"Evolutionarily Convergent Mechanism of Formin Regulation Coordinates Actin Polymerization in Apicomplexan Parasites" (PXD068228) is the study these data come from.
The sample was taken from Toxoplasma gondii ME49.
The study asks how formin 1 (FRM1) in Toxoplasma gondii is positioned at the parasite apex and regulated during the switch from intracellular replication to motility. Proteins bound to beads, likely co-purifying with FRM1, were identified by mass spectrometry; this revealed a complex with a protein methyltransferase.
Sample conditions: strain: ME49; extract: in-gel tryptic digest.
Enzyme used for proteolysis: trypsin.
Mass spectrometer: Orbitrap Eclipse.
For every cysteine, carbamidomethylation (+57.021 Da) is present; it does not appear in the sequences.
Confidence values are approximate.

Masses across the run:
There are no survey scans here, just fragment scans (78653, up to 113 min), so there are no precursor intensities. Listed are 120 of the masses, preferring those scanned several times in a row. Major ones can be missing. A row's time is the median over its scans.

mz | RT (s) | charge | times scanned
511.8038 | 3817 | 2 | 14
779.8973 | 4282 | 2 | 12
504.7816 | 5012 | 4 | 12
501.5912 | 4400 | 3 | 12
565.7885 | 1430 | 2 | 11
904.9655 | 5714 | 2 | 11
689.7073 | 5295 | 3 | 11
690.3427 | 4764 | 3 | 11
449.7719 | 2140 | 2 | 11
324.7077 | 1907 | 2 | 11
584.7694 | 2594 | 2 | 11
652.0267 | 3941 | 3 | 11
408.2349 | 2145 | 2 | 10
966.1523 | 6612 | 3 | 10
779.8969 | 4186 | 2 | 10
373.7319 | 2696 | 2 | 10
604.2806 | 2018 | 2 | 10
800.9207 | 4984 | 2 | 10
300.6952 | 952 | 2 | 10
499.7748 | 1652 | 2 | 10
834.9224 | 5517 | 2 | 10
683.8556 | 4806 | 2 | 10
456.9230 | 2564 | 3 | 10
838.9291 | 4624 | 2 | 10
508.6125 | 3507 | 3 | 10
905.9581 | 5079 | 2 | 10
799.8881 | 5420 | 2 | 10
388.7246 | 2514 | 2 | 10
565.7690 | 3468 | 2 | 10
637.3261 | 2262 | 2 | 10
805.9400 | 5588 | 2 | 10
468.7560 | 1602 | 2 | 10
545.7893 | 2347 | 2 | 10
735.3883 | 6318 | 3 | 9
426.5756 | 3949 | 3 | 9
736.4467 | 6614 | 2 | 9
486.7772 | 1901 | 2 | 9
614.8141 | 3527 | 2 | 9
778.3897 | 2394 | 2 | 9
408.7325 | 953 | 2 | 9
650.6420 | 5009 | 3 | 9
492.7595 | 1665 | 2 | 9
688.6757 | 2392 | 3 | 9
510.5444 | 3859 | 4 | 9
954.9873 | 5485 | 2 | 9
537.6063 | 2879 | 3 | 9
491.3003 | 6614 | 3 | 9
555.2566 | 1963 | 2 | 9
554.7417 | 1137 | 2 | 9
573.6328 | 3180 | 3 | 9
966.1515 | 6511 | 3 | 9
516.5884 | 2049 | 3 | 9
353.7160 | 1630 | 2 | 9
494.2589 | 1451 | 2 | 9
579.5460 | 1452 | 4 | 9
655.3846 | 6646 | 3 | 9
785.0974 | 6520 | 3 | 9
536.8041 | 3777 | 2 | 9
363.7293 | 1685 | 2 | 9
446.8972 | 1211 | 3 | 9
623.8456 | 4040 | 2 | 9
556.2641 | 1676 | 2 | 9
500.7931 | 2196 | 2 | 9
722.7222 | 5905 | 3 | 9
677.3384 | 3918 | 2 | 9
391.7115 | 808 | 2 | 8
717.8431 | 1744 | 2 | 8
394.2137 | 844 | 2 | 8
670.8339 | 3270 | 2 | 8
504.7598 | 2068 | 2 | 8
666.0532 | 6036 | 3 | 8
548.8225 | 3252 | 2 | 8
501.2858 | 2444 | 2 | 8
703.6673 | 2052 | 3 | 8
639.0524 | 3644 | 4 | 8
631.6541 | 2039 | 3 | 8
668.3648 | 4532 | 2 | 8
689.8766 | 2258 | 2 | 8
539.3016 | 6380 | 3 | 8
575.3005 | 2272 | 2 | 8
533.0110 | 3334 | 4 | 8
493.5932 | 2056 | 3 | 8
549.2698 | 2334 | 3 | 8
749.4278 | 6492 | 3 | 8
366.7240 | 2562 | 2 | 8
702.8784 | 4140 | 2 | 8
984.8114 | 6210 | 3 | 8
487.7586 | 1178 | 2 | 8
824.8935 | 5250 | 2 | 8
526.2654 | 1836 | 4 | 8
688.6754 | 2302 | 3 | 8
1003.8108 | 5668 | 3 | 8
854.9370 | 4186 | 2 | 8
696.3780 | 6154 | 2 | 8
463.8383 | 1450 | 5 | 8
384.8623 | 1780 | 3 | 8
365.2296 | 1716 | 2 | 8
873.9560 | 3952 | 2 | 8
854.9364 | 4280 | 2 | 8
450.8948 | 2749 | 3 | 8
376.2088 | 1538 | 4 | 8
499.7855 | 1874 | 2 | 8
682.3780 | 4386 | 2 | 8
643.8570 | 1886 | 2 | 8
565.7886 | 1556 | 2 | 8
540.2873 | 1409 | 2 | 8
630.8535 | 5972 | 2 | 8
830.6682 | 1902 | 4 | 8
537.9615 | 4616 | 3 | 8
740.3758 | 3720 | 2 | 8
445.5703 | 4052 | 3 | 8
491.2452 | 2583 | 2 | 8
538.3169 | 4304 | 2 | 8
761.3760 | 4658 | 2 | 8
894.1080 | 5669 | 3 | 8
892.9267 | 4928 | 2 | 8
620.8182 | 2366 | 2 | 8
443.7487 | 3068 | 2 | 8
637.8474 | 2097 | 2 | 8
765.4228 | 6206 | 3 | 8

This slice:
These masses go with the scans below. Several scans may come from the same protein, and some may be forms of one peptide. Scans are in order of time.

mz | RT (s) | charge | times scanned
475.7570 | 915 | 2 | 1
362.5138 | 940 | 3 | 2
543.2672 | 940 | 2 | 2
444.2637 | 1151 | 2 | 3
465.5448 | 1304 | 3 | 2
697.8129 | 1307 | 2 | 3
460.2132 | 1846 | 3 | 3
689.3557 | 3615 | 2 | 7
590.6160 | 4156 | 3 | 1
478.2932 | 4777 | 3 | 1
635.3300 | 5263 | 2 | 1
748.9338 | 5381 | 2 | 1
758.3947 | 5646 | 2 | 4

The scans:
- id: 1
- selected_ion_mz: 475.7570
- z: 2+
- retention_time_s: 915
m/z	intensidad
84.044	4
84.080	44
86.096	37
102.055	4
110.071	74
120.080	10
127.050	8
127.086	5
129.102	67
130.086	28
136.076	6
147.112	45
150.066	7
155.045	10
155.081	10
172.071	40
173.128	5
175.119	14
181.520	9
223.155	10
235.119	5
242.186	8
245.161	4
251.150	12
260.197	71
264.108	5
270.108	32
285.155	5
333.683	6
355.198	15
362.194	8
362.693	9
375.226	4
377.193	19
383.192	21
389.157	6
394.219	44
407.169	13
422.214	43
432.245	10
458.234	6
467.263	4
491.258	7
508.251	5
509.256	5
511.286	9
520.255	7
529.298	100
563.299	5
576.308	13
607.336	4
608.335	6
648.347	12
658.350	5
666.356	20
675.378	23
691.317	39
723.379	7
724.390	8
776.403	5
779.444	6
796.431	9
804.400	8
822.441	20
Best hit: GNLHPGDLK (prob. 99%)
From: tyrosine--tRNA ligase (TGME49_251880, S8GAB5)
Explained peaks:
84.080: Imm-K-NH3
86.096: Imm-L/I
110.071: Imm-H
127.086: PG-CO internal
129.102: y1-H2O
130.086: y1-NH3
147.112: y1
155.045: b2-NH3
155.081: PG internal
172.071: b2
223.155: LH-CO internal
235.119: HP internal
242.186: y2-H2O
251.150: LH internal
260.197: y2
270.108: PGD internal
285.155: b3
333.683: y6++
375.226: y3
383.192: PGDL internal
394.219: a4
407.169: HPGD internal
422.214: b4
432.245: y4
511.286: y5-H2O
529.298: y5
648.347: y6-H2O
666.356: y6
691.317: b7
776.403: a8
779.444: y7
804.400: b8

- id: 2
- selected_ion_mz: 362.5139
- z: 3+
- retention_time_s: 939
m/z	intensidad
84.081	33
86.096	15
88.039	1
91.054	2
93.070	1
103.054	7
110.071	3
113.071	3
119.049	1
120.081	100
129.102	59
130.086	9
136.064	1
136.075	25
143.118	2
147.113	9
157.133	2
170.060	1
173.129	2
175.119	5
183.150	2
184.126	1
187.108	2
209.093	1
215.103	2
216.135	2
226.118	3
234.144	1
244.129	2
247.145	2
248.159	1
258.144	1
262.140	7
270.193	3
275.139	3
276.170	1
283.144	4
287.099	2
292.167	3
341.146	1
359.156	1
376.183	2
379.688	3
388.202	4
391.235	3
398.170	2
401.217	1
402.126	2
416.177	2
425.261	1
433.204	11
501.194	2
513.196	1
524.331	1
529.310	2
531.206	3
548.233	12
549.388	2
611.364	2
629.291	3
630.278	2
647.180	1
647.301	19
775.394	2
Best hit: FYKVDGNDK (prob. 99%)
From: Ribosomal-ubiquitin protein RPS27A (RPS27A, A0A125YIT7)
Explained peaks:
84.081: Imm-K-NH3
88.039: Imm-D
120.081: Imm-F
129.102: y1-H2O
130.086: y1-NH3
136.075: Imm-Y
147.113: y1
187.108: VD-CO internal
215.103: VD internal
244.129: y2-H2O
262.140: y2
283.144: a2
287.099: DGN internal
292.167: YK internal
359.156: y3-NH3
376.183: y3
379.688: y7-NH3++
388.202: y7++
391.235: YKV internal
402.126: DGND internal
416.177: y4-NH3
433.204: y4
531.206: y5-NH3
548.233: y5
629.291: y6-H2O
630.278: y6-NH3
647.301: y6
775.394: y7

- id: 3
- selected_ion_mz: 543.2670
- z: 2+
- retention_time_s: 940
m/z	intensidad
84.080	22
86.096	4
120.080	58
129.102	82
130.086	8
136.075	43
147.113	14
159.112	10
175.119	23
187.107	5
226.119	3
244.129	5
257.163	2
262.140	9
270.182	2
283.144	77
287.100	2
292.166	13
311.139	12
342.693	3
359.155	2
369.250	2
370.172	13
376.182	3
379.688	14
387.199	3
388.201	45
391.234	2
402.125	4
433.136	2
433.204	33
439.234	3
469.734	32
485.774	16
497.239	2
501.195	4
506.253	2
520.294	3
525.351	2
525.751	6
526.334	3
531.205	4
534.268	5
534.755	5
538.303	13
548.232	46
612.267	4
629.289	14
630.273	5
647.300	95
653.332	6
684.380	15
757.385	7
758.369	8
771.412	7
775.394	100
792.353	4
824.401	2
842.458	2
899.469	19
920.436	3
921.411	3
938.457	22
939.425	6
Same neutral mass as scan 2, at another charge and at about the same time. Shared peaks include scan 2's y1, y2, y3, y4, y5, y6, y7 and y7++.
Best hit: FYKVDGNDK (prob. 99%)
From: Ribosomal-ubiquitin protein RPS27A (RPS27A, A0A125YIT7)
Explained peaks:
84.080: Imm-K-NH3
120.080: Imm-F
129.102: y1-H2O
130.086: y1-NH3
136.075: Imm-Y
147.113: y1
244.129: y2-H2O
262.140: y2
283.144: a2
287.100: DGN internal
292.166: YK internal
311.139: b2
359.155: y3-NH3
376.182: y3
379.688: y7-NH3++
388.201: y7++
391.234: YKV internal
402.125: DGND internal
433.204: y4
439.234: b3
469.734: y8++
520.294: b4-H2O
531.205: y5-NH3
534.755: precursor-NH3++
538.303: b4
548.232: y5
629.289: y6-H2O
630.273: y6-NH3
647.300: y6
653.332: b5
757.385: y7-H2O
758.369: y7-NH3
775.394: y7
824.401: b7
921.411: b8-H2O
938.457: y8
939.425: b8

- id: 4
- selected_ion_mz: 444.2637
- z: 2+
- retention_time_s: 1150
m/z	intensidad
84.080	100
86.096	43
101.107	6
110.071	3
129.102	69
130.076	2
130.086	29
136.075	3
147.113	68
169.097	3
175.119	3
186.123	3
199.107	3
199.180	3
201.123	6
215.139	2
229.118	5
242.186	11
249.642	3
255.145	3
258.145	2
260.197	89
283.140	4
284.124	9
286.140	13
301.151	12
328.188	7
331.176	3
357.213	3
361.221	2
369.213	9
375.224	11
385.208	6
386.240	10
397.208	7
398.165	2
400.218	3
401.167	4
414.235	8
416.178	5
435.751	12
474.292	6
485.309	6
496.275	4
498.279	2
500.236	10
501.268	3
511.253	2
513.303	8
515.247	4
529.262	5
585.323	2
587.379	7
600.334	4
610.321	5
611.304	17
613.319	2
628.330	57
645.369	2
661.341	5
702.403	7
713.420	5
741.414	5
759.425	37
Best hit: KGVDLVEK (prob. 75%) / KGDVLVEK (prob. 20%)
From: CDP-DAG synthase 2 (TGRH88_067220, A0A192XRE2), if the peptide is right
Explained peaks, assuming the first:
84.080: Imm-K-NH3
86.096: Imm-L/I
101.107: a1
129.102: y1-H2O
130.086: y1-NH3
147.113: y1
169.097: b2-NH3
186.123: b2
258.145: y2-H2O
328.188: VDL internal
357.213: y3-H2O
375.224: y3
385.208: GVDL internal
400.218: b4
435.751: precursor-NH3++
485.309: a5
496.275: b5-NH3
513.303: b5
585.323: y5-H2O
702.403: y6
713.420: a7
741.414: b7
759.425: y7

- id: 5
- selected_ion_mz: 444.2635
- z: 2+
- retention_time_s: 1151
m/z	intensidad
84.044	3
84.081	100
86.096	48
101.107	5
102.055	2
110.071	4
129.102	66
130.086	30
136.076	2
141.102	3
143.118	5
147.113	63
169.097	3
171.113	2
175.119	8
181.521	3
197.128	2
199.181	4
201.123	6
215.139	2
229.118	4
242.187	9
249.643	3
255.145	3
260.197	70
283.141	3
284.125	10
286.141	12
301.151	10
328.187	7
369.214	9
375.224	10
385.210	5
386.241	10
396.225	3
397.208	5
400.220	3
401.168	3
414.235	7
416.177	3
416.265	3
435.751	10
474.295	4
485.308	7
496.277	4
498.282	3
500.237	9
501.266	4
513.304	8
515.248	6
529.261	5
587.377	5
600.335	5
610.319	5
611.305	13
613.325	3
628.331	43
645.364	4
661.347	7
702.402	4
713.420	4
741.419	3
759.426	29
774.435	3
Best hit: KGDVLVEK (prob. 50%) / KGVDLVEK (prob. 25%)
Explained peaks, assuming the first:
84.044: Imm-E-H2O
84.081: Imm-K-NH3
86.096: Imm-L/I
101.107: a1
102.055: Imm-E
129.102: y1-H2O
130.086: y1-NH3
147.113: y1
169.097: b2-NH3
283.141: b3-H2O
284.125: b3-NH3
301.151: b3
328.187: DVL internal
375.224: y3
385.210: GDVL internal
400.220: b4
435.751: precursor-NH3++
485.308: a5
496.277: b5-NH3
513.304: b5
587.377: y5
702.402: y6
713.420: a7
741.419: b7
759.426: y7

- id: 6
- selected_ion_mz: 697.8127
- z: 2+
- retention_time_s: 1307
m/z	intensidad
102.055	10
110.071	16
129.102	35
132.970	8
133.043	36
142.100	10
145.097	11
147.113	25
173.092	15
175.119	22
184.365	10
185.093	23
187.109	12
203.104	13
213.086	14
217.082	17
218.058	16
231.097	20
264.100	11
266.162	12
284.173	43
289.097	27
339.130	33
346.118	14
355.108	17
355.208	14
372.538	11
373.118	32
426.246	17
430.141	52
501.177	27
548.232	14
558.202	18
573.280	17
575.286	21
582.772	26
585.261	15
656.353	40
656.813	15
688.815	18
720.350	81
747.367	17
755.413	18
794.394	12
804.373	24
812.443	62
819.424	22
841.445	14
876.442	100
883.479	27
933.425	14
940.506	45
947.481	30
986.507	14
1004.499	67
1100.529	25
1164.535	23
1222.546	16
Best hit: ETCGAGVFM[Oxidation]AAHK (prob. 99%)
From: Ribosomal-ubiquitin protein RPS27A (RPS27A, A0A125YIT7)
Explained peaks:
102.055: a1
110.071: Imm-H
129.102: y1-H2O
133.043: Imm-C(cam)
147.113: y1
203.104: a2
213.086: b2-H2O
218.058: CG internal
231.097: b2
266.162: y2-H2O
284.173: y2
289.097: CGA internal
346.118: CGAG internal
355.208: y3
373.118: b3-H2O
426.246: y4
430.141: b4-H2O
501.177: b5-H2O
558.202: b6-H2O
573.280: y5
582.772: y11++
656.353: y6-CH4SO
688.815: precursor-H2O++
720.350: y6
812.443: y8-CH4SO
819.424: y7
876.442: y8
883.479: y9-CH4SO
940.506: y10-CH4SO
947.481: y9
1004.499: y10
1100.529: y11-CH4SO
1164.535: y11

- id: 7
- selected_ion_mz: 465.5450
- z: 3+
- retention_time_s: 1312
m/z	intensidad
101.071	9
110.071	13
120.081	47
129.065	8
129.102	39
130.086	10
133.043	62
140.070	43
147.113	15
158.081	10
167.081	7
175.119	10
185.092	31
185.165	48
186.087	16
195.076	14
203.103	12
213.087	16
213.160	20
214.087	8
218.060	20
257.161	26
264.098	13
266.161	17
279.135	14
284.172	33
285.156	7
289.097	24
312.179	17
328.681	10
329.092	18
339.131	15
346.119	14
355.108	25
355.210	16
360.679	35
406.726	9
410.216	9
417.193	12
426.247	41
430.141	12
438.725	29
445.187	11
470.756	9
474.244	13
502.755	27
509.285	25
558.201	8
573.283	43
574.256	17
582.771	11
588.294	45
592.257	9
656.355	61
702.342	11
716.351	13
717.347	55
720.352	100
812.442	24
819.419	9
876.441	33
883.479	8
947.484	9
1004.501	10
Same neutral mass as scan 6, in a different charge state and at about the same time. Recurring here: scan 6's y4, y5, y6, y7, y8, y9, y10 and y11++.
Best hit: ETCGAGVFM[Oxidation]AAHK (prob. 99%)
From: Ribosomal-ubiquitin protein RPS27A (RPS27A, A0A125YIT7)
Explained peaks:
101.071: GA-CO internal
110.071: Imm-H
120.081: Imm-F
129.065: GA internal
129.102: y1-H2O
130.086: y1-NH3
133.043: Imm-C(cam)
147.113: y1
186.087: GAG internal
203.103: a2
213.087: b2-H2O
218.060: CG internal
266.161: y2-H2O
284.172: y2
285.156: GAGV internal
289.097: CGA internal
328.681: y6-CH4SO++
346.119: CGAG internal
355.210: y3
360.679: y6++
406.726: y8-CH4SO++
410.216: y7++
426.247: y4
430.141: b4-H2O
438.725: y8++
470.756: y10-CH4SO++
474.244: y9++
502.755: y10++
509.285: y5-CH4SO
558.201: b6-H2O
573.283: y5
574.256: y11-NH3++
582.771: y11++
656.355: y6-CH4SO
720.352: y6
812.442: y8-CH4SO
819.419: y7
876.441: y8
883.479: y9-CH4SO
947.484: y9
1004.501: y10

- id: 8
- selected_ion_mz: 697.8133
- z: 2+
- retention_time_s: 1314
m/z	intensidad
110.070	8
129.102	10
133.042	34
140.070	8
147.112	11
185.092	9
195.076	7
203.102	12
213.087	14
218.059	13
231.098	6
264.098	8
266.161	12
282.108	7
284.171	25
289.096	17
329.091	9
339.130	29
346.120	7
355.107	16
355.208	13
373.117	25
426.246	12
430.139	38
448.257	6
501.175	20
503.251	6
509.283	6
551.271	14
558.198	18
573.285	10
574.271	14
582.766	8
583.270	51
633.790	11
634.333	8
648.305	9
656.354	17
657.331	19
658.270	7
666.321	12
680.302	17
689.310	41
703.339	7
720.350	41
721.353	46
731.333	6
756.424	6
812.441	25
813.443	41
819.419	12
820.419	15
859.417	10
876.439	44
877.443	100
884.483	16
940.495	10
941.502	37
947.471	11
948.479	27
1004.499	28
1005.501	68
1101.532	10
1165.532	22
The same neutral mass as scan 7, in a different charge state and at about the same time. The peaks in common include that scan's y4, y5, y6, y7, y8, y9, y10 and y11++.
Best hit: ETCGAGVFM[Oxidation]AAHK (prob. 99%)
From: Ribosomal-ubiquitin protein RPS27A (RPS27A, A0A125YIT7)
Explained peaks:
110.070: Imm-H
129.102: y1-H2O
133.042: Imm-C(cam)
147.112: y1
203.102: a2
213.087: b2-H2O
231.098: b2
266.161: y2-H2O
284.171: y2
289.096: CGA internal
346.120: CGAG internal
355.208: y3
373.117: b3-H2O
426.246: y4
430.139: b4-H2O
501.175: b5-H2O
509.283: y5-CH4SO
558.198: b6-H2O
573.285: y5
582.766: y11++
656.354: y6-CH4SO
720.350: y6
812.441: y8-CH4SO
819.419: y7
859.417: y8-NH3
876.439: y8
940.495: y10-CH4SO
947.471: y9
1004.499: y10

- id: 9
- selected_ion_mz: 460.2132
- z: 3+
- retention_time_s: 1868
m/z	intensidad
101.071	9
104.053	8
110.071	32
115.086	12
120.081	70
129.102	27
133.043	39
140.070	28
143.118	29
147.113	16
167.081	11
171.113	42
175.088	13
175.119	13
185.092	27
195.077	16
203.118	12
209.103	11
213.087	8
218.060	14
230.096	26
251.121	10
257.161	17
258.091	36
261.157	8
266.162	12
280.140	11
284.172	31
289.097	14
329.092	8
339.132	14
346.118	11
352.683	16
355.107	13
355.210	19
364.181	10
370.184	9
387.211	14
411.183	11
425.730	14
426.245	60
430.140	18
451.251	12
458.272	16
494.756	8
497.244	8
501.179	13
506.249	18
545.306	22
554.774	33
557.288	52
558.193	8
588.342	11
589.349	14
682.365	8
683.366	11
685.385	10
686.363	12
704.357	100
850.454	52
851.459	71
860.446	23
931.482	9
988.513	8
Against scan 6, the neutral mass is about 15.99 Da lighter. The peaks in common include that scan's y1, y2, y3 and y4. Shifted by that mass: scan 6's y5 to 557.288, y6 to 704.357, y8 to 860.446, y9 to 931.482, y10 to 988.513.
Best hit: ETCGAGVFMAAHK (prob. 99%)
From: Ribosomal-ubiquitin protein RPS27A (RPS27A, A0A125YIT7)
Explained peaks:
104.053: Imm-M
110.071: Imm-H
120.081: Imm-F
129.102: y1-H2O
133.043: Imm-C(cam)
147.113: y1
213.087: b2-H2O
266.162: y2-H2O
280.140: AAH internal
284.172: y2
289.097: CGA internal
346.118: CGAG internal
352.683: y6++
355.210: y3
411.183: MAAH internal
426.245: y4
430.140: b4-H2O
494.756: y10++
501.179: b5-H2O
557.288: y5
558.193: b6-H2O
704.357: y6
860.446: y8
931.482: y9
988.513: y10
Likely also present: VAVPCPAHSPVSR/3 at m/z 459.58, with b2 171.113, y1 175.119, y4 458.272, y5 545.306, y6 682.365, y8 850.454

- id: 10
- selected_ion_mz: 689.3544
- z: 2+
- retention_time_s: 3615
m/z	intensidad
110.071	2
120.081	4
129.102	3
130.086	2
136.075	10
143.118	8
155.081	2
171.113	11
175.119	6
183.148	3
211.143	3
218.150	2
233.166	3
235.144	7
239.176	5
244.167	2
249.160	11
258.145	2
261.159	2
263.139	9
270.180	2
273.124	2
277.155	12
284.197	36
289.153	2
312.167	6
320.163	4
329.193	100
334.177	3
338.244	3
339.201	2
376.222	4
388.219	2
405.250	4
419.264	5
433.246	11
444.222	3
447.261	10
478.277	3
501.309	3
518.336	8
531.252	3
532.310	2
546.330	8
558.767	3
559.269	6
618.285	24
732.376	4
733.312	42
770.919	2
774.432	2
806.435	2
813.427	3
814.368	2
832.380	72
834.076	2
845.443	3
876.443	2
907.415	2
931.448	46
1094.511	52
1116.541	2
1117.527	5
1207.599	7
Best hit: GIIYVVDSSDPGR (prob. 99%)
From: ADP-ribosylation factor family protein (TGME49_291800, A0A125YHK6)
Explained peaks:
136.075: Imm-Y
143.118: a2
155.081: PG internal
171.113: b2
175.119: y1
235.144: YV-CO internal
249.160: IY-CO internal
263.139: YV internal
277.155: IY internal
284.197: b3
312.167: y3-NH3
329.193: y3
376.222: IYV internal
419.264: a4
444.222: y4
447.261: b4
518.336: a5
531.252: y5
546.330: b5
618.285: y6
733.312: y7
814.368: y8-H2O
832.380: y8
931.448: y9
1094.511: y10
1207.599: y11

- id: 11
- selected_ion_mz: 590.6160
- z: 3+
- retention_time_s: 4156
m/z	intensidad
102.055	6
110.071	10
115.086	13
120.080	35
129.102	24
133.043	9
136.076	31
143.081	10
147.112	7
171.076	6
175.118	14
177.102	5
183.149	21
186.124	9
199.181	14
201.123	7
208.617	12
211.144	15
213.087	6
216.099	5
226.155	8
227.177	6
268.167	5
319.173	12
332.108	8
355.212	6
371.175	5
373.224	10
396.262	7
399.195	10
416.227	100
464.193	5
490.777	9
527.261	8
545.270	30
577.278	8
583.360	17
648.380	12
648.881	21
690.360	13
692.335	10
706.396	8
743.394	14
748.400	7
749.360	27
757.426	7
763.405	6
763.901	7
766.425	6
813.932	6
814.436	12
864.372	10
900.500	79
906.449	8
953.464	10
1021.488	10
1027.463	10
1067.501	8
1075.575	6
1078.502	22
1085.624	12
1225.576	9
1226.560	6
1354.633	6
Best hit: KPFPLCYDGFEPSGR (prob. 99%)
From: tyrosine--tRNA ligase (TGME49_251880, S8GAB5)
Explained peaks:
102.055: Imm-E
120.080: Imm-F
133.043: Imm-C(cam)
136.076: Imm-Y
175.118: y1
183.149: PL-CO internal
208.617: y4++
211.144: PL internal
226.155: b2
319.173: y3
355.212: b3-H2O
371.175: PLC internal
373.224: b3
399.195: y4-NH3
416.227: y4
527.261: y5-H2O
545.270: y5
583.360: b5
692.335: y6
743.394: b6
749.360: y7
906.449: b7
1021.488: b8
1027.463: y9
1078.502: b9
1225.576: b10
1354.633: b11

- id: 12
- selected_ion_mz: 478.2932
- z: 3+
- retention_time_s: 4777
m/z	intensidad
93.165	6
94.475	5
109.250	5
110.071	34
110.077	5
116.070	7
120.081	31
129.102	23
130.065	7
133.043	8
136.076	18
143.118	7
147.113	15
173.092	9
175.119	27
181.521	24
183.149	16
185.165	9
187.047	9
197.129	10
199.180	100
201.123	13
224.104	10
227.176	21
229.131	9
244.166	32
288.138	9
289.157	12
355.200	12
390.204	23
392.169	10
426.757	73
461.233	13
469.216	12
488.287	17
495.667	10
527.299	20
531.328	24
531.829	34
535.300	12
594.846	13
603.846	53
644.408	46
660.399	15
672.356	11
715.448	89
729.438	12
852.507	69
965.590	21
Best hit: LIGSPLHALTALAR (prob. 99%)
From: CDP-DAG synthase 2 (TGRH88_067220, A0A192XRE2)
Explained peaks:
110.071: Imm-H
173.092: TA internal
175.119: y1
199.180: a2
227.176: b2
229.131: y2-NH3
355.200: IGSP internal
426.757: y8++
531.328: y5
531.829: y10++
594.846: y12-H2O++
603.846: y12++
644.408: y6
660.399: y13++
715.448: y7
852.507: y8
965.590: y9

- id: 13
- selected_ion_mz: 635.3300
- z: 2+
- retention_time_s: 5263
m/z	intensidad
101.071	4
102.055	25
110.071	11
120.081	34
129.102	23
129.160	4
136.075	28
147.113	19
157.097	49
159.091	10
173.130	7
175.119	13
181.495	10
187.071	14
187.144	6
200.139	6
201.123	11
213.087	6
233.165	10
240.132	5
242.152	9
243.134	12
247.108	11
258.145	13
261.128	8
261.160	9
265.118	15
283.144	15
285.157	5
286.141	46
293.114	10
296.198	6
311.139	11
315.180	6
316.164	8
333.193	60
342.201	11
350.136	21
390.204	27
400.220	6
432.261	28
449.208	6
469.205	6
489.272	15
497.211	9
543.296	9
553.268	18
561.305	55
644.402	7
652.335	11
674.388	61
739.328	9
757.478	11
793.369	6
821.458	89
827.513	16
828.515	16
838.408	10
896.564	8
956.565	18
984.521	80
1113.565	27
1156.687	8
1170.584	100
Best hit: VGEYFIEVWK (prob. 99%)
From: tyrosine--tRNA ligase (TGME49_251880, S8GAB5)
Explained peaks:
102.055: Imm-E
120.081: Imm-F
129.102: a2
136.075: Imm-Y
147.113: y1
157.097: b2
159.091: Imm-W
187.071: GE internal
233.165: FI-CO internal
243.134: IE internal
258.145: a3
261.160: FI internal
265.118: EY-CO internal
283.144: YF-CO internal
286.141: b3
293.114: EY internal
311.139: YF internal
315.180: y2-H2O
316.164: y2-NH3
333.193: y2
342.201: IEV internal
350.136: GEY internal
390.204: FIE internal
432.261: y3
449.208: b4
489.272: FIEV internal
543.296: y4-H2O
553.268: EYFI internal
561.305: y4
674.388: y5
821.458: y6
838.408: b7
984.521: y7
1113.565: y8
1170.584: y9

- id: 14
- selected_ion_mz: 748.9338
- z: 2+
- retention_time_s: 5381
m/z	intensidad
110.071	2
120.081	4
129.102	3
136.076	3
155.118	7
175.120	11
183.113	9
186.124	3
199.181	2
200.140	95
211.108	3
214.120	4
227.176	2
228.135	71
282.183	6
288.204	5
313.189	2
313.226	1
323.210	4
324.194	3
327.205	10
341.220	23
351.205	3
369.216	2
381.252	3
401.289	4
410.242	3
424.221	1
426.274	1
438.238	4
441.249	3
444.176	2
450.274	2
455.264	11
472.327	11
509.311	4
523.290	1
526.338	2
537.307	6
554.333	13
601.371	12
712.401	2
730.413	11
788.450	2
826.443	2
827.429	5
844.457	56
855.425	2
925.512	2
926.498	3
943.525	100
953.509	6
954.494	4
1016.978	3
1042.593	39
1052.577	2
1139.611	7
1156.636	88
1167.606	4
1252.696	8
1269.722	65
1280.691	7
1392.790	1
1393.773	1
Best hit: NLLDALRPETKAR (prob. 90%)
From: RAP domain-containing protein (TGME49_267775, S8F225)
Explained peaks:
175.120: y1
199.181: LL-CO internal
200.140: a2
211.108: b2-NH3
227.176: LL internal
228.135: b2
313.226: a3
323.210: b3-H2O
324.194: b3-NH3
341.220: b3
351.205: y6++
438.238: b4-H2O
1139.611: y10-NH3
1156.636: y10
1252.696: y11-NH3
1269.722: y11
Likely also present: NILNVVNEEALLR/2 at m/z 748.92, with y2 288.204, y3 401.289, b4 455.264, y4 472.327, b5 554.333, y5 601.371, y6 730.413, y7 844.457, y8 943.525, y9 1042.593

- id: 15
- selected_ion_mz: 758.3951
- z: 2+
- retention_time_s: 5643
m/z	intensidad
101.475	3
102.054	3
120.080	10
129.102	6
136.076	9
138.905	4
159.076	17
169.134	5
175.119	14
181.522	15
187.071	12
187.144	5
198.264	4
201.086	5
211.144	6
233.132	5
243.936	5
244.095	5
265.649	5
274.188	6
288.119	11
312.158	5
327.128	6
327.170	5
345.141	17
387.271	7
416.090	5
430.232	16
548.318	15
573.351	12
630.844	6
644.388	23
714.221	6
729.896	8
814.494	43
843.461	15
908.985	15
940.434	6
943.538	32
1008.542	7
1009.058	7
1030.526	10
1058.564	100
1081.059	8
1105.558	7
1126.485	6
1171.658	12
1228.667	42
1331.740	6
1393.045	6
Best hit: TGEGIDEGIAWLVR (prob. 99%)
From: ADP-ribosylation factor family protein (TGME49_291800, A0A125YHK6)
Explained peaks:
102.054: Imm-E
159.076: b2
175.119: y1
187.071: GE internal
244.095: GEG internal
274.188: y2
288.119: b3
327.128: b4-H2O
345.141: b4
387.271: y3
573.351: y4
644.388: y5
814.494: y7
943.538: y8
1058.564: y9
1171.658: y10
1228.667: y11

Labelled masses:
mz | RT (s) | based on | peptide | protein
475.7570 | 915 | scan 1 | GNLHPGDLK | tyrosine--tRNA ligase (S8GAB5)
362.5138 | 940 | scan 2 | FYKVDGNDK | RPS27A
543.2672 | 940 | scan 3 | FYKVDGNDK | RPS27A
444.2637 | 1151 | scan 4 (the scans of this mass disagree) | KGVDLVEK (uncertain) | CDP-DAG synthase 2 (A0A192XRE2), if the peptide is right
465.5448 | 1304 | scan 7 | ETCGAGVFM[Oxidation]AAHK | RPS27A
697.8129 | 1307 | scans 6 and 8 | ETCGAGVFM[Oxidation]AAHK | RPS27A
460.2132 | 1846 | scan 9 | ETCGAGVFMAAHK | RPS27A
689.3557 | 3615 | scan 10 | GIIYVVDSSDPGR | ADP-ribosylation factor family protein (A0A125YHK6)
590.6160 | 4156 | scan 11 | KPFPLCYDGFEPSGR | tyrosine--tRNA ligase (S8GAB5)
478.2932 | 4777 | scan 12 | LIGSPLHALTALAR | CDP-DAG synthase 2 (A0A192XRE2)
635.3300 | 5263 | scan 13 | VGEYFIEVWK | tyrosine--tRNA ligase (S8GAB5)
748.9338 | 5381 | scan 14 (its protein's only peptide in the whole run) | NLLDALRPETKAR | RAP domain-containing protein (S8F225) (rests on one peptide)
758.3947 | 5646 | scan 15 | TGEGIDEGIAWLVR | ADP-ribosylation factor family protein (A0A125YHK6)

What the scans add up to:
- Scans 1, 11 and 13: 3 peptides of tyrosine--tRNA ligase (TGME49_251880, S8GAB5). These scans cover residues 221-235, 283-292 and 494-502 of its 540 residues.
- Scans 2, 3, 6, 7, 8 and 9: 2 peptides of Ribosomal-ubiquitin protein RPS27A (RPS27A, A0A125YIT7). These scans cover residues 105-113 and 124-136 of its 154 residues.
- Scans 10 and 15: 2 peptides of ADP-ribosylation factor family protein (TGME49_291800, A0A125YHK6). These scans cover residues 89-101 and 163-176 of its 202 residues.